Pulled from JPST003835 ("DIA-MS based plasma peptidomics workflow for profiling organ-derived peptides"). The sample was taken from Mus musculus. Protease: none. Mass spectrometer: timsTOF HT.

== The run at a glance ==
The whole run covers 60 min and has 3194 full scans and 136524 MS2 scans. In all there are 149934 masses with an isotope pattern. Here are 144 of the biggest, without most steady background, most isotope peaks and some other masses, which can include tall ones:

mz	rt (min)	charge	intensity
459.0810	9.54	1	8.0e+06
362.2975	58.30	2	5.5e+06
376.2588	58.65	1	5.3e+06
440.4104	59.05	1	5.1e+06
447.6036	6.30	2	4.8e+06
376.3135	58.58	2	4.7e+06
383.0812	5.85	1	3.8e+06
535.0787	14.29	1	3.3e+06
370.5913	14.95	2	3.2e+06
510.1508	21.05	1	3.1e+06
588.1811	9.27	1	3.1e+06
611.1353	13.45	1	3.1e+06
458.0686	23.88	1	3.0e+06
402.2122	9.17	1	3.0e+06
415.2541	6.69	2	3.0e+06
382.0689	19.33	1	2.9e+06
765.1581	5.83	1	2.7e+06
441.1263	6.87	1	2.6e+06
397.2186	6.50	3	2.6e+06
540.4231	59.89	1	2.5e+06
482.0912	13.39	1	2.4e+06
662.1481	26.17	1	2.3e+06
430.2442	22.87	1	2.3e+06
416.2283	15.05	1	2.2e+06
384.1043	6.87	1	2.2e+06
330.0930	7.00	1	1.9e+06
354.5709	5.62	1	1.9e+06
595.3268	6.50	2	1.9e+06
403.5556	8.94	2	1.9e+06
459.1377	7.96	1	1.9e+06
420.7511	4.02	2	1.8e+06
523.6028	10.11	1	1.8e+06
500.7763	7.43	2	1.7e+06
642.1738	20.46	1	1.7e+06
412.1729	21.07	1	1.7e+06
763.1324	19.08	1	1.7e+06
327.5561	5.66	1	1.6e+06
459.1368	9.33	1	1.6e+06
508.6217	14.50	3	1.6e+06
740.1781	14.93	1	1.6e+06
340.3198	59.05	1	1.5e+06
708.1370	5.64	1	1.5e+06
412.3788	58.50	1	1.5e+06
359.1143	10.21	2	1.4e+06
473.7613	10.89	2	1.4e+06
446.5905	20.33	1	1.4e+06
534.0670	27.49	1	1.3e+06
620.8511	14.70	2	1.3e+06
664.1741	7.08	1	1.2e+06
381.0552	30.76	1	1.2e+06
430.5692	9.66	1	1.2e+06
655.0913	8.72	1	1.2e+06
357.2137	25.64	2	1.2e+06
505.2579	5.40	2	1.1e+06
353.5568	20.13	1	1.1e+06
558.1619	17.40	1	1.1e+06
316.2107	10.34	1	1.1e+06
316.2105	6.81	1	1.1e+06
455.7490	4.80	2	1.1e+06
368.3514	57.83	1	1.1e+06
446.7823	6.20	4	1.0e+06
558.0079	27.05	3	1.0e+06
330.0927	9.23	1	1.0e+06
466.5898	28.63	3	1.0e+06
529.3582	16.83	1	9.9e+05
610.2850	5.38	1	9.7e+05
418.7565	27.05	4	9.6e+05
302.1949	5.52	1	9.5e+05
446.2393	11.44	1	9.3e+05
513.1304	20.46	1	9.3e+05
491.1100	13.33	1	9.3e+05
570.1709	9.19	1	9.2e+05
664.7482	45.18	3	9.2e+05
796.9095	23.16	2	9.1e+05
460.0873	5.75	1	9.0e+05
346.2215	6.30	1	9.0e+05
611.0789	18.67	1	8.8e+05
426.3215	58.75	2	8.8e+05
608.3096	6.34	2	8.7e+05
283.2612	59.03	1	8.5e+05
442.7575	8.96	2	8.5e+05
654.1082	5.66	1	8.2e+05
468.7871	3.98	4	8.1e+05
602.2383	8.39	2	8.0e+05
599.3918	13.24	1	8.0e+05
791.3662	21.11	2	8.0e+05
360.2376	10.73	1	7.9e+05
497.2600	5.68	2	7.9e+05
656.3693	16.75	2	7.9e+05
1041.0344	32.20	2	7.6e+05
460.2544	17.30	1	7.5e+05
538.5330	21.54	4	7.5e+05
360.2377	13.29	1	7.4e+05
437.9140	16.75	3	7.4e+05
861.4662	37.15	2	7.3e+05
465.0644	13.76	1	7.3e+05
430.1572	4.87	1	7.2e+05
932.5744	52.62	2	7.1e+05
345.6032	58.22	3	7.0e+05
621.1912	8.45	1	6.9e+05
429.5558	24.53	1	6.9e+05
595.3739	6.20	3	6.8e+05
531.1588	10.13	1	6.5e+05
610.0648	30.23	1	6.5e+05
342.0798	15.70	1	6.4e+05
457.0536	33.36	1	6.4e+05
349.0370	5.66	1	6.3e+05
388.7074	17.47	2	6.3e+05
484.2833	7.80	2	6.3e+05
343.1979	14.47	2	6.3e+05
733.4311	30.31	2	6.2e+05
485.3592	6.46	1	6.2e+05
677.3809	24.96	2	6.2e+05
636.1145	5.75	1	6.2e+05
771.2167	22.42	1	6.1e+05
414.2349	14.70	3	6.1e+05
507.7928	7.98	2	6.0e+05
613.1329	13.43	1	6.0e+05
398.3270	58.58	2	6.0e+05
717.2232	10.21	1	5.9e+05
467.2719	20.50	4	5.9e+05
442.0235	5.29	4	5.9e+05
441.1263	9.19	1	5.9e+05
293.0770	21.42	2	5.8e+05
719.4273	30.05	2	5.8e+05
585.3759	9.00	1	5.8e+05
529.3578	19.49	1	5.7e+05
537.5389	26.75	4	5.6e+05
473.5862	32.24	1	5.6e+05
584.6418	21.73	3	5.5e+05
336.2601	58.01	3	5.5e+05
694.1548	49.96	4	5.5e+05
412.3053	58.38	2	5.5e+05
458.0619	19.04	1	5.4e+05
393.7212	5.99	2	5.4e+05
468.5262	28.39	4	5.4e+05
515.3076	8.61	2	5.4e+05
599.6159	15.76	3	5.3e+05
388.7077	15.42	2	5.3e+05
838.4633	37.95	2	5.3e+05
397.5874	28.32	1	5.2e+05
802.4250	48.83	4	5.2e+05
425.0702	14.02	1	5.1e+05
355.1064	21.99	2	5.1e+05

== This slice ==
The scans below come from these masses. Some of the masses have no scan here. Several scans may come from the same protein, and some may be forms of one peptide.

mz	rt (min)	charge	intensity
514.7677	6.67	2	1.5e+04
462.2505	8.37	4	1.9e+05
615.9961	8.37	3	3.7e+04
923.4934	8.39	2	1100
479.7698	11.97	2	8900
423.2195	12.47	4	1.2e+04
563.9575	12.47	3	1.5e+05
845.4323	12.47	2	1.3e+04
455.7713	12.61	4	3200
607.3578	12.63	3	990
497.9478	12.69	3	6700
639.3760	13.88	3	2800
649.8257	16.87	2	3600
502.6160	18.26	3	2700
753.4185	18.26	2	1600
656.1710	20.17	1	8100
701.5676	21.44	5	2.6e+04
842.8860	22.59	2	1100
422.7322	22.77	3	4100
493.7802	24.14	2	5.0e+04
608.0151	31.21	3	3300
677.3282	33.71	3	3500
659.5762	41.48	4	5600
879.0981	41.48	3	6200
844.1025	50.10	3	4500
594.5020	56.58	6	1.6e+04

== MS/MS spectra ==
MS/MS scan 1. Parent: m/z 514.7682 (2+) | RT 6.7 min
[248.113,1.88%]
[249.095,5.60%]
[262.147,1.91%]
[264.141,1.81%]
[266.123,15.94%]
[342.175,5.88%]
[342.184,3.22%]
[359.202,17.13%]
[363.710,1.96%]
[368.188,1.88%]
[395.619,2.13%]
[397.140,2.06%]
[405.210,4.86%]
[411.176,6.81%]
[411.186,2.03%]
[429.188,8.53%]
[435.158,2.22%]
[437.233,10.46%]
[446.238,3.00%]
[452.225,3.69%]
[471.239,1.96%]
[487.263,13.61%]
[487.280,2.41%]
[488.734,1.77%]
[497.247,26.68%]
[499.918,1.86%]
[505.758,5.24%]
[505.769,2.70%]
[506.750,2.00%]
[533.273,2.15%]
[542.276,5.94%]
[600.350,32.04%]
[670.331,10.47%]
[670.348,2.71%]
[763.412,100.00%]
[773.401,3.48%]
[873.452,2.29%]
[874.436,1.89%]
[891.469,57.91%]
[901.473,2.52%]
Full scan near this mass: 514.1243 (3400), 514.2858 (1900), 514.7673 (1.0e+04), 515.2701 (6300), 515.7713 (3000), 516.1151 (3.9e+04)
Putative peptide: HQYLQPSR 99%
Peak annotations: 248.113: b2-H2O, 249.095: b2-NH3, 266.123: b2, 342.175: y3-NH3, 359.202: y3, 411.176: b3-H2O, 429.188: b3, 437.233: y7-H2O^2, 446.238: y7^2, 487.263: y4, 505.758: prec-H2O^2, 533.273: internal-QYLQ, 542.276: b4, 600.350: y5, 670.331: b5, 763.412: y6, 873.452: y7-H2O, 874.436: y7-NH3, 891.469: y7

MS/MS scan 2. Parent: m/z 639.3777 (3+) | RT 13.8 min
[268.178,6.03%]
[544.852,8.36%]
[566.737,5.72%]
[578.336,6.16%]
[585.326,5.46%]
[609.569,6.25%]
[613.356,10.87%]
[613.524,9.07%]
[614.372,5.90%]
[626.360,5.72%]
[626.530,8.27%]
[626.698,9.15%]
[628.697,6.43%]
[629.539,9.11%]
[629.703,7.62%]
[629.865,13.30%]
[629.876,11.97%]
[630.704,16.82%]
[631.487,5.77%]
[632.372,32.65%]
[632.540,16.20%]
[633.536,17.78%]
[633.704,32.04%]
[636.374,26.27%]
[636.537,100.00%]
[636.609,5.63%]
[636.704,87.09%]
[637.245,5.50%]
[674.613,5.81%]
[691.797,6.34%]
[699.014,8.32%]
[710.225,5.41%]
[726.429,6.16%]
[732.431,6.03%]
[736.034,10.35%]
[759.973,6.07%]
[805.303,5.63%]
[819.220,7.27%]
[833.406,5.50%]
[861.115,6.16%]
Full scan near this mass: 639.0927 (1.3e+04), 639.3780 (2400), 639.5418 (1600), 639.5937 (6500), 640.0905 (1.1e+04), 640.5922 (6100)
Putative peptide: no reliable match

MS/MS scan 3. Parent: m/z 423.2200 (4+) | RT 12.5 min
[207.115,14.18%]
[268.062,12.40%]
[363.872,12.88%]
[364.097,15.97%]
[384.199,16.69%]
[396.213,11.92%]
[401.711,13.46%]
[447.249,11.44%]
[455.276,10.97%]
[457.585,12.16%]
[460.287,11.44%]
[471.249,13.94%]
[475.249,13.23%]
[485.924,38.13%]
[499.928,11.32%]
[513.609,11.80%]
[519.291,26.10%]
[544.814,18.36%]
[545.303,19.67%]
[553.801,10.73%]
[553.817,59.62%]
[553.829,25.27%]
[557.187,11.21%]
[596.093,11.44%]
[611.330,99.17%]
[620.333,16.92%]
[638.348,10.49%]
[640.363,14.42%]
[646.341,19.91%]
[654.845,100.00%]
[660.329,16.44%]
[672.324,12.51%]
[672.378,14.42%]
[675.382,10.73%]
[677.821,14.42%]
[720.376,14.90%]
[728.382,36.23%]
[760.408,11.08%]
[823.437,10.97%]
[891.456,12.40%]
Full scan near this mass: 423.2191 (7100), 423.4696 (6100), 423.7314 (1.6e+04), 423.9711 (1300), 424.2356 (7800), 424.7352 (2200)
Putative peptide: SFFSDKRTTTTRVGS 90%
Peak annotations: 207.115: a2, 485.924: y13^3, 519.291: y5, 544.814: y10-H2O^2, 545.303: y10-NH3^2, 553.817: y10^2, 611.330: y11^2, 620.333: y6, 646.341: y12-NH3^2, 654.845: y12^2, 728.382: y13^2

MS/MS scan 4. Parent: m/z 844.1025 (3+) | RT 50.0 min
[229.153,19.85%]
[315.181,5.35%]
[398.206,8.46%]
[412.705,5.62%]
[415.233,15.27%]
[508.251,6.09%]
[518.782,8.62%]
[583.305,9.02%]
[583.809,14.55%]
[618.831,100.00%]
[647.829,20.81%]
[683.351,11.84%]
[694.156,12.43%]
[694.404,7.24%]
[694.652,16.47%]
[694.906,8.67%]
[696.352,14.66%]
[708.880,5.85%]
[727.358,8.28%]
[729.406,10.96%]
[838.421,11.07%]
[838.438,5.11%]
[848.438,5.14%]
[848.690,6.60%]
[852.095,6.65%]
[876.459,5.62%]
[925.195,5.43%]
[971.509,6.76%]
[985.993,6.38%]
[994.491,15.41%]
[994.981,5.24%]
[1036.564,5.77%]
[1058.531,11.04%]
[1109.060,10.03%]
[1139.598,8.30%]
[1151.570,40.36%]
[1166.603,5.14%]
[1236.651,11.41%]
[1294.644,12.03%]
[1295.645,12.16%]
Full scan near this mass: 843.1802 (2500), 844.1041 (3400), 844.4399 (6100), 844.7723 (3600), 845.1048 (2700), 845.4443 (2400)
Putative peptide: WKPWEPLVEEPPANQWKWPI 99%
Peak annotations: 229.153: y2, 315.181: b2, 412.705: b6^2, 415.233: y3, 508.251: internal-PPANQ, 518.782: b8^2, 583.305: b9^2, 618.831: y10^2, 647.829: b10^2, 683.351: y11^2, 696.352: b11^2, 727.358: b5, 729.406: y5, 838.421: prec-NH3^3, 971.509: y7, 994.491: b16^2, 1036.564: b8, 1058.531: b17^2, 1139.598: y9, 1151.570: b18^2, 1236.651: y10, 1294.644: b10, 1295.645: b10 isotope

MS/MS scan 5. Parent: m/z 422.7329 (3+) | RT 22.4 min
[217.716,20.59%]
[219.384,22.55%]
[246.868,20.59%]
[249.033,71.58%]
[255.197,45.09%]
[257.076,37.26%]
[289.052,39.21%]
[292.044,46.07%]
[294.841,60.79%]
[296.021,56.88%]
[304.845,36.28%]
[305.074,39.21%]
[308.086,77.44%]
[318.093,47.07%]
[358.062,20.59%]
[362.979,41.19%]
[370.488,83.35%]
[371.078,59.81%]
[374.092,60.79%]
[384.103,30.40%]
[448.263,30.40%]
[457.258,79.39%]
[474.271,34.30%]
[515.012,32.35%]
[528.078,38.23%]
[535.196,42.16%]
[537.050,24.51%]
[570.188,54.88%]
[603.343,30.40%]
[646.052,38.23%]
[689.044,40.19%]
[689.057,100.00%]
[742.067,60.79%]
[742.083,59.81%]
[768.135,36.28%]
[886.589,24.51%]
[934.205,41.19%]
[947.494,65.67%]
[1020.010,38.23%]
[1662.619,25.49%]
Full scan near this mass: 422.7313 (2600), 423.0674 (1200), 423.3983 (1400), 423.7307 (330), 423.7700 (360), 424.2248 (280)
Putative peptide: none found

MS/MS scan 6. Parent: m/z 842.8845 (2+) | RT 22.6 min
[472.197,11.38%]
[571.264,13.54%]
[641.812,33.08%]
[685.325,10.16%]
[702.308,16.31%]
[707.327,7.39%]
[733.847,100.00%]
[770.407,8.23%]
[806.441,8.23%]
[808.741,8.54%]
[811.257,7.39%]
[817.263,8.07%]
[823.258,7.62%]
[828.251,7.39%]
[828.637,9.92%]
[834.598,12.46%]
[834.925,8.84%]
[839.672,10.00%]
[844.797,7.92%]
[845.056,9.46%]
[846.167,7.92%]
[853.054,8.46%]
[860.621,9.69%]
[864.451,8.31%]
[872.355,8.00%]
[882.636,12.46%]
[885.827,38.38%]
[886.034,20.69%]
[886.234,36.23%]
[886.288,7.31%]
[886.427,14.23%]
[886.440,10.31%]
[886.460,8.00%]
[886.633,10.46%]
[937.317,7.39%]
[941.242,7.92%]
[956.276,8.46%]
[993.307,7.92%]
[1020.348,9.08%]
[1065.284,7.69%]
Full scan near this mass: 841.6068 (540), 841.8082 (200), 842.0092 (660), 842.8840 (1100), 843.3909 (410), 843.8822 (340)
Putative peptide: SMPSPQQQVMVGQMH 90%
Peak annotations: 472.197: y4, 571.264: y5, 641.812: y11^2, 685.325: y12^2, 702.308: y6, 733.847: y13^2

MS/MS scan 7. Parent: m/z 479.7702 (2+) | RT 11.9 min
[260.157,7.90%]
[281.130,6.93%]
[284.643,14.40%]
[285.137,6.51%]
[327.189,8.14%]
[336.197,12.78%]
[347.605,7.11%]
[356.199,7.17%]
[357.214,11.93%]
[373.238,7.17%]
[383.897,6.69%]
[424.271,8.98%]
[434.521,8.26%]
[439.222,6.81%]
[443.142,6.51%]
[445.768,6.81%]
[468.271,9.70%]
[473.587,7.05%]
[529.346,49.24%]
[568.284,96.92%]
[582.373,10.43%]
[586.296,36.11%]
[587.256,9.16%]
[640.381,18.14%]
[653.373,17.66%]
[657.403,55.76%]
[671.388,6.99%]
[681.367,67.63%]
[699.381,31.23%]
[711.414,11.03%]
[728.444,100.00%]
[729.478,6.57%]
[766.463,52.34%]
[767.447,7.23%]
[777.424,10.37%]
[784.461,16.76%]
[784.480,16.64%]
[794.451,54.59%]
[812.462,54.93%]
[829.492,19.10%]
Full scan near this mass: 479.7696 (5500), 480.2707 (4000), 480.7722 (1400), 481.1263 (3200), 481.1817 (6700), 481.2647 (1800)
Putative peptide: ETAQRLIQ 99%
Peak annotations: 260.157: y2, 284.643: b5-H2O^2, 285.137: b5-NH3^2, 529.346: y4, 568.284: b5-H2O, 586.296: b5, 640.381: y5-NH3, 657.403: y5, 671.388: a6, 681.367: b6-H2O, 699.381: b6, 711.414: y6-NH3, 728.444: y6, 794.451: b7-H2O, 812.462: b7, 829.492: y7

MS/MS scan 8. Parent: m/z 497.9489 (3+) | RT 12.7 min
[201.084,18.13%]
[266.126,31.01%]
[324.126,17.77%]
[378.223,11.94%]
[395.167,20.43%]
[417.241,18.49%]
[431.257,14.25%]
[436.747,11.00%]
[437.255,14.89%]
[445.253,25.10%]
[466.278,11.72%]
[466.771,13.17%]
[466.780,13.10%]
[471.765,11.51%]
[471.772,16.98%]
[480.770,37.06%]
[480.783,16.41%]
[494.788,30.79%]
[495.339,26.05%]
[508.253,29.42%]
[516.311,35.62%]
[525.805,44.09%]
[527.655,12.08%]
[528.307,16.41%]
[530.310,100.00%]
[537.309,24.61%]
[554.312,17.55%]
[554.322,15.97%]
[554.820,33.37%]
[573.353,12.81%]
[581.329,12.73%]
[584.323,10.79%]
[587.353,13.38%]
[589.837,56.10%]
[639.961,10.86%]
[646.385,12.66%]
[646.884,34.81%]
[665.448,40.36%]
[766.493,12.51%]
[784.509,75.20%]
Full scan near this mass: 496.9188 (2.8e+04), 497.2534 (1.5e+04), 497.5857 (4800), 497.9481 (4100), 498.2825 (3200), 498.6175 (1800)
Putative peptide: AEIAGHEPRIKAVT 90%
Peak annotations: 201.084: b2, 266.126: internal-AGH, 395.167: internal-AGHE, 431.257: y12^3, 495.339: internal-PRIK, 525.805: y9^2, 554.322: y10^2, 581.329: y11-NH3^2, 589.837: y11^2, 646.385: y12^2, 665.448: internal-PRIKAV, 766.493: y7-H2O, 784.509: y7

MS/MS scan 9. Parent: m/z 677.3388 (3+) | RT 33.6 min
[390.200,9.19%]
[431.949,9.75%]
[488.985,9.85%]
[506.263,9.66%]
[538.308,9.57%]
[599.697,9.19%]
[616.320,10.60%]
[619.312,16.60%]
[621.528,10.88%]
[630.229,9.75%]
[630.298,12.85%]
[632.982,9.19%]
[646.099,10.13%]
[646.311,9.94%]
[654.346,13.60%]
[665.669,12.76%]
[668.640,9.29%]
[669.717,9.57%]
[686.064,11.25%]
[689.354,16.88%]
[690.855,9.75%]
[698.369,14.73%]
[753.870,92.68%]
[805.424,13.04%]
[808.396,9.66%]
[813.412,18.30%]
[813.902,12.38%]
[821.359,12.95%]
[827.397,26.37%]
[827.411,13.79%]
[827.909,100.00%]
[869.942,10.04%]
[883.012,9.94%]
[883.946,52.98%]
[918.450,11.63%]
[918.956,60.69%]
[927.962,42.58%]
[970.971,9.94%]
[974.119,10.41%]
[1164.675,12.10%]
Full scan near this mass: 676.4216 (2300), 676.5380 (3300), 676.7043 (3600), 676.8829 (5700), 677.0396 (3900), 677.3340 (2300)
Putative peptide: AKELTEEKETAFEFLSSA 90%
Peak annotations: 390.200: internal-EFL, 506.263: y5-H2O, 654.346: b6-H2O, 689.354: b12^2, 753.870: b13^2, 827.397: b14^2, 883.946: b15^2, 918.450: b16-H2O^2, 918.956: b16-NH3^2, 970.971: b17^2

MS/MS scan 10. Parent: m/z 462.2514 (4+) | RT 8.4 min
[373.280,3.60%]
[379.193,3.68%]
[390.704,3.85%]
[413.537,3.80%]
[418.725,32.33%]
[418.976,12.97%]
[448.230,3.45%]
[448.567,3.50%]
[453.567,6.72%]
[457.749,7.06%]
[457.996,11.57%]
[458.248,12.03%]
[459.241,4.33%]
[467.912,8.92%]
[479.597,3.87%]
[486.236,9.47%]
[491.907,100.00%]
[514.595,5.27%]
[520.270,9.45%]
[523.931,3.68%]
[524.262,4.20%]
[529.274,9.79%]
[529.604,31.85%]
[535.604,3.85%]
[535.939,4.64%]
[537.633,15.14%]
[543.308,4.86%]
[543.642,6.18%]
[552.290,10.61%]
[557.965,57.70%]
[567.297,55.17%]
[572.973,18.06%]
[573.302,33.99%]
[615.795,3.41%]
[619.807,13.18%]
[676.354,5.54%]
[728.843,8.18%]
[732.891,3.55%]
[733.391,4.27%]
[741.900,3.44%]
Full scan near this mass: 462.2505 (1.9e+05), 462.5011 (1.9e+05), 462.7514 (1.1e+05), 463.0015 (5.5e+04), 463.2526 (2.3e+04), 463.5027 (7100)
Putative peptide: SMPRREGMERKDLLK 99%
Peak annotations: 373.280: y3, 379.193: b6^2, 453.567: b11^3, 457.749: prec-H2O^4, 457.996: prec-NH3^4, 458.248: prec-NH3^4 isotope, 491.907: b12^3, 529.274: internal-ERKD, 529.604: b13^3, 543.308: y13^3, 543.642: y13^3 isotope, 567.297: b14^3, 615.795: b10^2, 728.843: b12-NH3^2

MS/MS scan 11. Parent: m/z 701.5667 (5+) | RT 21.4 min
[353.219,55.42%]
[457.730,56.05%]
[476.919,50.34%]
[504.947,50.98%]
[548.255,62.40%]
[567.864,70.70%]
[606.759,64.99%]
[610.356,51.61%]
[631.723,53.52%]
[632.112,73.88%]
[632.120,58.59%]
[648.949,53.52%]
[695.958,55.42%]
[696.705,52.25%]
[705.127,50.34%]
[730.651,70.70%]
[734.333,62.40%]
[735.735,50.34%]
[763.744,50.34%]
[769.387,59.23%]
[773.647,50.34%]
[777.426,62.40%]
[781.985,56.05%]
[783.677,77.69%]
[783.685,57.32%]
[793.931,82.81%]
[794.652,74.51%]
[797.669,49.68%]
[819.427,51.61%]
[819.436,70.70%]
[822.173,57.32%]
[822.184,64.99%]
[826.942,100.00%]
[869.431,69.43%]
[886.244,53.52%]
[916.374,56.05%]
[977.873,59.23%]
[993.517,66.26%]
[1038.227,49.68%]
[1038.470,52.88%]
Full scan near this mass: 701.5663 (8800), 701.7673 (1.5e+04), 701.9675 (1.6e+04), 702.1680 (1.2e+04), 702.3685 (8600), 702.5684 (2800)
Putative peptide: unidentified

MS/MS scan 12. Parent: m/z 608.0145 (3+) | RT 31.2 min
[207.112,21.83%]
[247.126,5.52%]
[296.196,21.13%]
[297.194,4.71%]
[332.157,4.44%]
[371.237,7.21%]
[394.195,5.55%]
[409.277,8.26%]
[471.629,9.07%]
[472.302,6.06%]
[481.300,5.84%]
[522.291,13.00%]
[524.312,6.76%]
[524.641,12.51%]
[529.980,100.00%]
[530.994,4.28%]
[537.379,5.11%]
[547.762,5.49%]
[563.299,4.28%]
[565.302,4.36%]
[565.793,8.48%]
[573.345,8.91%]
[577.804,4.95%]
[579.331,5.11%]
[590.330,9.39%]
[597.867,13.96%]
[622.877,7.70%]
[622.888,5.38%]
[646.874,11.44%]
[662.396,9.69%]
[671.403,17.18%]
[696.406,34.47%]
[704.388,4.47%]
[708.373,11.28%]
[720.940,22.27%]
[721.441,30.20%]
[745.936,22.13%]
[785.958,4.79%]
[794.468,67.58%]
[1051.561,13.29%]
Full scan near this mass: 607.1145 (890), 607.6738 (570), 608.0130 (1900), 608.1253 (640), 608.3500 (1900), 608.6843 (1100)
Putative peptide: SFPVVIKNKTWKFVE 99%
Peak annotations: 207.112: a2, 247.126: y2, 296.196: internal-PVV, 332.157: b3, 394.195: y3, 522.291: y4, 529.980: y13^3, 537.379: internal-PVVIK, 563.299: internal-TWKF, 590.330: y9^2, 646.874: y10^2, 696.406: y11^2, 708.373: y5, 745.936: y12^2, 785.958: y13-NH3^2, 794.468: y13^2, 1051.561: y8

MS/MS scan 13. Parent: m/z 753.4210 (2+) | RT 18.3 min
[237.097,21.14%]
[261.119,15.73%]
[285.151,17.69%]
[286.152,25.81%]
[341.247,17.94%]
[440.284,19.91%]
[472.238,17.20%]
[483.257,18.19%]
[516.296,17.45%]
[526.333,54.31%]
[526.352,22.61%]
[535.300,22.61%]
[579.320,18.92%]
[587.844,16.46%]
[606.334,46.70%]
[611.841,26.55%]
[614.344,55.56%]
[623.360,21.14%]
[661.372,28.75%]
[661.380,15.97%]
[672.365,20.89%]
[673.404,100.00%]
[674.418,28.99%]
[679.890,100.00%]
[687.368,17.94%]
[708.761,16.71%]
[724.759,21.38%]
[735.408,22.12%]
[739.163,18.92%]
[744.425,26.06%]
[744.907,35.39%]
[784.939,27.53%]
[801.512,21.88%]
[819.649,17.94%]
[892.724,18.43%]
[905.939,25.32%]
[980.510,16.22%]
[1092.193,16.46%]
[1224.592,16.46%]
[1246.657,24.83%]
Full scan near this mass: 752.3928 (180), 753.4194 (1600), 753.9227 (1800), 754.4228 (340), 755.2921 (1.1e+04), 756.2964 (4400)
Putative peptide: ANVKIFKSQGTALE 99%
Peak annotations: 285.151: b3, 472.238: y5-H2O, 526.333: b5, 579.320: b11-NH3^2, 587.844: b11^2, 614.344: b12-H2O^2, 623.360: b12^2, 673.404: b6, 679.890: b13^2, 744.425: prec-H2O^2, 744.907: prec-NH3^2, 801.512: b7, 980.510: y9

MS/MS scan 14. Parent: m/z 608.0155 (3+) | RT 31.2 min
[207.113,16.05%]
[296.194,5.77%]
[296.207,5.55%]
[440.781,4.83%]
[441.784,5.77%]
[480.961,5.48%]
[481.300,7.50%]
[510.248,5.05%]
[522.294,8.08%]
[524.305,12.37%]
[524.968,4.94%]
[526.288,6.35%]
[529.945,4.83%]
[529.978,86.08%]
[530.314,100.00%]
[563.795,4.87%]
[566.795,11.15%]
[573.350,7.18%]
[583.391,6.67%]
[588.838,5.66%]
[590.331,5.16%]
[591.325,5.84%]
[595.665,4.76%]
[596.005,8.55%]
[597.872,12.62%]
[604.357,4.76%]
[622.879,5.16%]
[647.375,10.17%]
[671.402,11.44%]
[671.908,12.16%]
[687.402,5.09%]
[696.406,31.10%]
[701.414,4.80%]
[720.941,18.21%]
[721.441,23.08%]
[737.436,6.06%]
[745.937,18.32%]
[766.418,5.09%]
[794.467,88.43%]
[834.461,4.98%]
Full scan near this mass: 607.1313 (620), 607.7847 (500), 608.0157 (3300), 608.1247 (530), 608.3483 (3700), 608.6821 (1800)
Same precursor as scan 12 and at about the same time. Recurring here: scan 12's y4, y9^2, y11^2, y12^2, y13^2 and y13^3.
Putative peptide: SFPVVIKNKTWKFVE 90%
Peak annotations: 207.113: a2, 522.294: y4, 526.288: y8^2, 529.978: y13^3, 530.314: y13^3 isotope, 590.331: y9^2, 687.402: y11-H2O^2, 696.406: y11^2, 737.436: y12-NH3^2, 745.937: y12^2, 794.467: y13^2

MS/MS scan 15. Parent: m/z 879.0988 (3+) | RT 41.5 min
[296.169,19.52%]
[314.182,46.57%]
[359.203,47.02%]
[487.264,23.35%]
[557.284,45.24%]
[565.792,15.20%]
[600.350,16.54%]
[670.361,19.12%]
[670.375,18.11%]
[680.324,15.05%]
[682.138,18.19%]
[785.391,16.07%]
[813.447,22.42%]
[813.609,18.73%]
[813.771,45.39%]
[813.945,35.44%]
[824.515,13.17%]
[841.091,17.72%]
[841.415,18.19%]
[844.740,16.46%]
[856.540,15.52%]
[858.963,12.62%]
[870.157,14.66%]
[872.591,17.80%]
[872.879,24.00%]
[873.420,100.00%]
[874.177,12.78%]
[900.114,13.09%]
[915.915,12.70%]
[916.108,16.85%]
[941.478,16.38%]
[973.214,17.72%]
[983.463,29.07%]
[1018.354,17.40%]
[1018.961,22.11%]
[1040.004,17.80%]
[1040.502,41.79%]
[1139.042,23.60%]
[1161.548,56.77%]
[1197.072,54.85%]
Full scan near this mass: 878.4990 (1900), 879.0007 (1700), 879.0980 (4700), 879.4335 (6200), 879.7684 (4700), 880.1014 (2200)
Relative to scan 1, the neutral mass is about 1606.75 Da heavier. The peaks in common include scan 1's y3, y4 and y5.
Putative peptide: NKAGWLDSELNMFTHQYLQPSR 90%
Peak annotations: 296.169: b3-H2O, 314.182: b3, 359.203: y3, 487.264: y4, 557.284: b5, 600.350: y5, 670.361: b6, 680.324: b12^2, 785.391: b7, 873.420: prec-NH3^3, 983.463: y16^2, 1040.004: y17^2, 1040.502: y17^2 isotope, 1139.042: b19^2, 1161.548: y19^2, 1197.072: y20^2

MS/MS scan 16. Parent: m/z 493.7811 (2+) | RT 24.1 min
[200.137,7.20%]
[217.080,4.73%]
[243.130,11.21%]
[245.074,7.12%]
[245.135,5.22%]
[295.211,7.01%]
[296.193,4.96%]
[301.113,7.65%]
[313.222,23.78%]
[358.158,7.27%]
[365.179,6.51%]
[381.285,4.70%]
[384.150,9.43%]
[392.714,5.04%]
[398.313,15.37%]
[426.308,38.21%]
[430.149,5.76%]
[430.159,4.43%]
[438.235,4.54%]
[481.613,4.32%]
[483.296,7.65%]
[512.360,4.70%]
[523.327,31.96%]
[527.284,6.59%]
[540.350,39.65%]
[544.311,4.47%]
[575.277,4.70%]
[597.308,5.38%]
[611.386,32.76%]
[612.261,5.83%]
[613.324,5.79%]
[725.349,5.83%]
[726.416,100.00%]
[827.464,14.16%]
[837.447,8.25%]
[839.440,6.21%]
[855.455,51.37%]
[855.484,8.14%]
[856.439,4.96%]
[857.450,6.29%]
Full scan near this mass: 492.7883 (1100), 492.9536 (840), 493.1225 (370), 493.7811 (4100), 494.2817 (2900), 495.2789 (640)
Putative peptide: KALINADEL 99%
Peak annotations: 200.137: b2, 217.080: internal-DE-CO, 243.130: y2-H2O, 245.074: internal-DE, 295.211: b3-H2O, 296.193: b3-NH3, 301.113: internal-NAD, 313.222: b3, 358.158: y3-H2O, 398.313: a4, 426.308: b4, 430.159: internal-NADE, 523.327: b5-NH3, 540.350: b5, 611.386: b6, 726.416: b7, 827.464: a8, 837.447: b8-H2O, 855.455: b8

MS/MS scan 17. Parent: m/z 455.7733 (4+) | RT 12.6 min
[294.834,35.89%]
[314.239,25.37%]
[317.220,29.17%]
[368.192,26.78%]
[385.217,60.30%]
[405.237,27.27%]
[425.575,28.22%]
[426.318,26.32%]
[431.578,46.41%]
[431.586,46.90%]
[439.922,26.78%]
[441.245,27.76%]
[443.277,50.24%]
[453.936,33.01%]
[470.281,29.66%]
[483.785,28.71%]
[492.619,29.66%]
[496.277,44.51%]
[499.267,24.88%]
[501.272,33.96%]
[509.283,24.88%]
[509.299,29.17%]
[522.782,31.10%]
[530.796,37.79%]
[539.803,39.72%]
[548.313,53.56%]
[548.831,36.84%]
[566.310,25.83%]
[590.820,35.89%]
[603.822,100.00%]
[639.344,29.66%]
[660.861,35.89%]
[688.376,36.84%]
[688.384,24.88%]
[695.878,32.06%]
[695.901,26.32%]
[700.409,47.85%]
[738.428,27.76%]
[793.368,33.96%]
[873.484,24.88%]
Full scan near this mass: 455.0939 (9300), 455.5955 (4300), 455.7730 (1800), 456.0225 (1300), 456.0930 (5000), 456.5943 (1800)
Putative peptide: RLDHNRAKSQIALKLG 90%
Peak annotations: 317.220: y3, 368.192: b3-NH3, 385.217: b3, 470.281: internal-NRAK, 496.277: b8^2, 530.796: b9-H2O^2, 539.803: b9^2, 603.822: b10^2, 695.878: b12^2

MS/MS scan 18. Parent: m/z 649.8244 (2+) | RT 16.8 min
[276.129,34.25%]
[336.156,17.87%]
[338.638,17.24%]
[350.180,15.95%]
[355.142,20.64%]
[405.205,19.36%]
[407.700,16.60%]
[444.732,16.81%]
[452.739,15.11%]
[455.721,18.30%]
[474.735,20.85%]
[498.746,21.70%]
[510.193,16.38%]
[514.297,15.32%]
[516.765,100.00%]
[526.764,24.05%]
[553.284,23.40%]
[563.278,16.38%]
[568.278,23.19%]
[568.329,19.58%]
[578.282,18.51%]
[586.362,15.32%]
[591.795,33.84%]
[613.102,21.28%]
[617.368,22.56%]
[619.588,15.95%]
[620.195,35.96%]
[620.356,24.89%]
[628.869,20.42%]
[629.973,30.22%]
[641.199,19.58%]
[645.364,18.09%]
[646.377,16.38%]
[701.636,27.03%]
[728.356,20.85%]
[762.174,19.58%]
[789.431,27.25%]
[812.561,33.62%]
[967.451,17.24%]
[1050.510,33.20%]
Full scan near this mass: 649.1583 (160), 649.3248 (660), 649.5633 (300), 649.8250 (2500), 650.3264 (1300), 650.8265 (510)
Putative peptide: FQKLQGSSSSMV 90%
Peak annotations: 276.129: b2, 336.156: y3, 617.368: a5, 645.364: b5, 1050.510: b10

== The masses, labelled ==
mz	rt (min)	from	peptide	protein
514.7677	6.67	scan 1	HQYLQPSR	Mfn2
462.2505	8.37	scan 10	SMPRREGMERKDLLK	Mdh1
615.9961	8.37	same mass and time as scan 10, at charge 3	SMPRREGMERKDLLK	Mdh1
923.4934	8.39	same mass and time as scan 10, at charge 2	SMPRREGMERKDLLK	Mdh1
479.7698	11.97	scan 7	ETAQRLIQ	Sptan1
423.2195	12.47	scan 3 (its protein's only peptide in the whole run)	SFFSDKRTTTTRVGS	Tmed7 (rests on one peptide)
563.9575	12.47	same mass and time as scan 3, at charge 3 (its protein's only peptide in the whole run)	SFFSDKRTTTTRVGS	Tmed7 (rests on one peptide)
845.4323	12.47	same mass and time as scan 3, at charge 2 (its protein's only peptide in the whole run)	SFFSDKRTTTTRVGS	Tmed7 (rests on one peptide)
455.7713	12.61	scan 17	RLDHNRAKSQIALKLG	Mdh1
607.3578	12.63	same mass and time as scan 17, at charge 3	RLDHNRAKSQIALKLG	Mdh1
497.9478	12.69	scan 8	AEIAGHEPRIKAVT	Sptan1
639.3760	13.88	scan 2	unassigned	-
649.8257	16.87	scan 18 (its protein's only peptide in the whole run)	FQKLQGSSSSMV	Golt1a (rests on one peptide)
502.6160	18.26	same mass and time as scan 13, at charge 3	ANVKIFKSQGTALE	Mdh1
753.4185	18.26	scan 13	ANVKIFKSQGTALE	Mdh1
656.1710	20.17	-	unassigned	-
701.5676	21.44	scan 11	unassigned	-
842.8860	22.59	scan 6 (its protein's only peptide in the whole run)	SMPSPQQQVMVGQMH	Tln2 (rests on one peptide)
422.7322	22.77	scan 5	unassigned	-
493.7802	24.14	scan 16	KALINADEL	Sptan1
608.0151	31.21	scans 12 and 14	SFPVVIKNKTWKFVE	Mdh1
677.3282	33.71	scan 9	AKELTEEKETAFEFLSSA	Mdh1
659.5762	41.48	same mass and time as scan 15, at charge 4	NKAGWLDSELNMFTHQYLQPSR	Mfn2
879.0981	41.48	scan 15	NKAGWLDSELNMFTHQYLQPSR	Mfn2
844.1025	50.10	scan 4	WKPWEPLVEEPPANQWKWPI	Ndufa5
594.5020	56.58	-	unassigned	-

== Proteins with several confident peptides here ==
- Scans 1 and 15: 2 peptides of Mitofusin-2 (Mfn2, Q80U63). These scans cover residues 736-757 of its 757 residues.
- Scans 7, 8 and 16: 3 peptides of Spectrin alpha chain, non-erythrocytic 1 (Sptan1, P16546). These scans cover residues 381-389, 831-844 and 1294-1301 of its 2472 residues.
- Scans 9, 10, 12, 13, 14 and 17: 5 peptides of Malate dehydrogenase, cytoplasmic (Mdh1, P14152). These scans cover residues 89-117, 157-172, 287-301 and 317-334 of its 334 residues.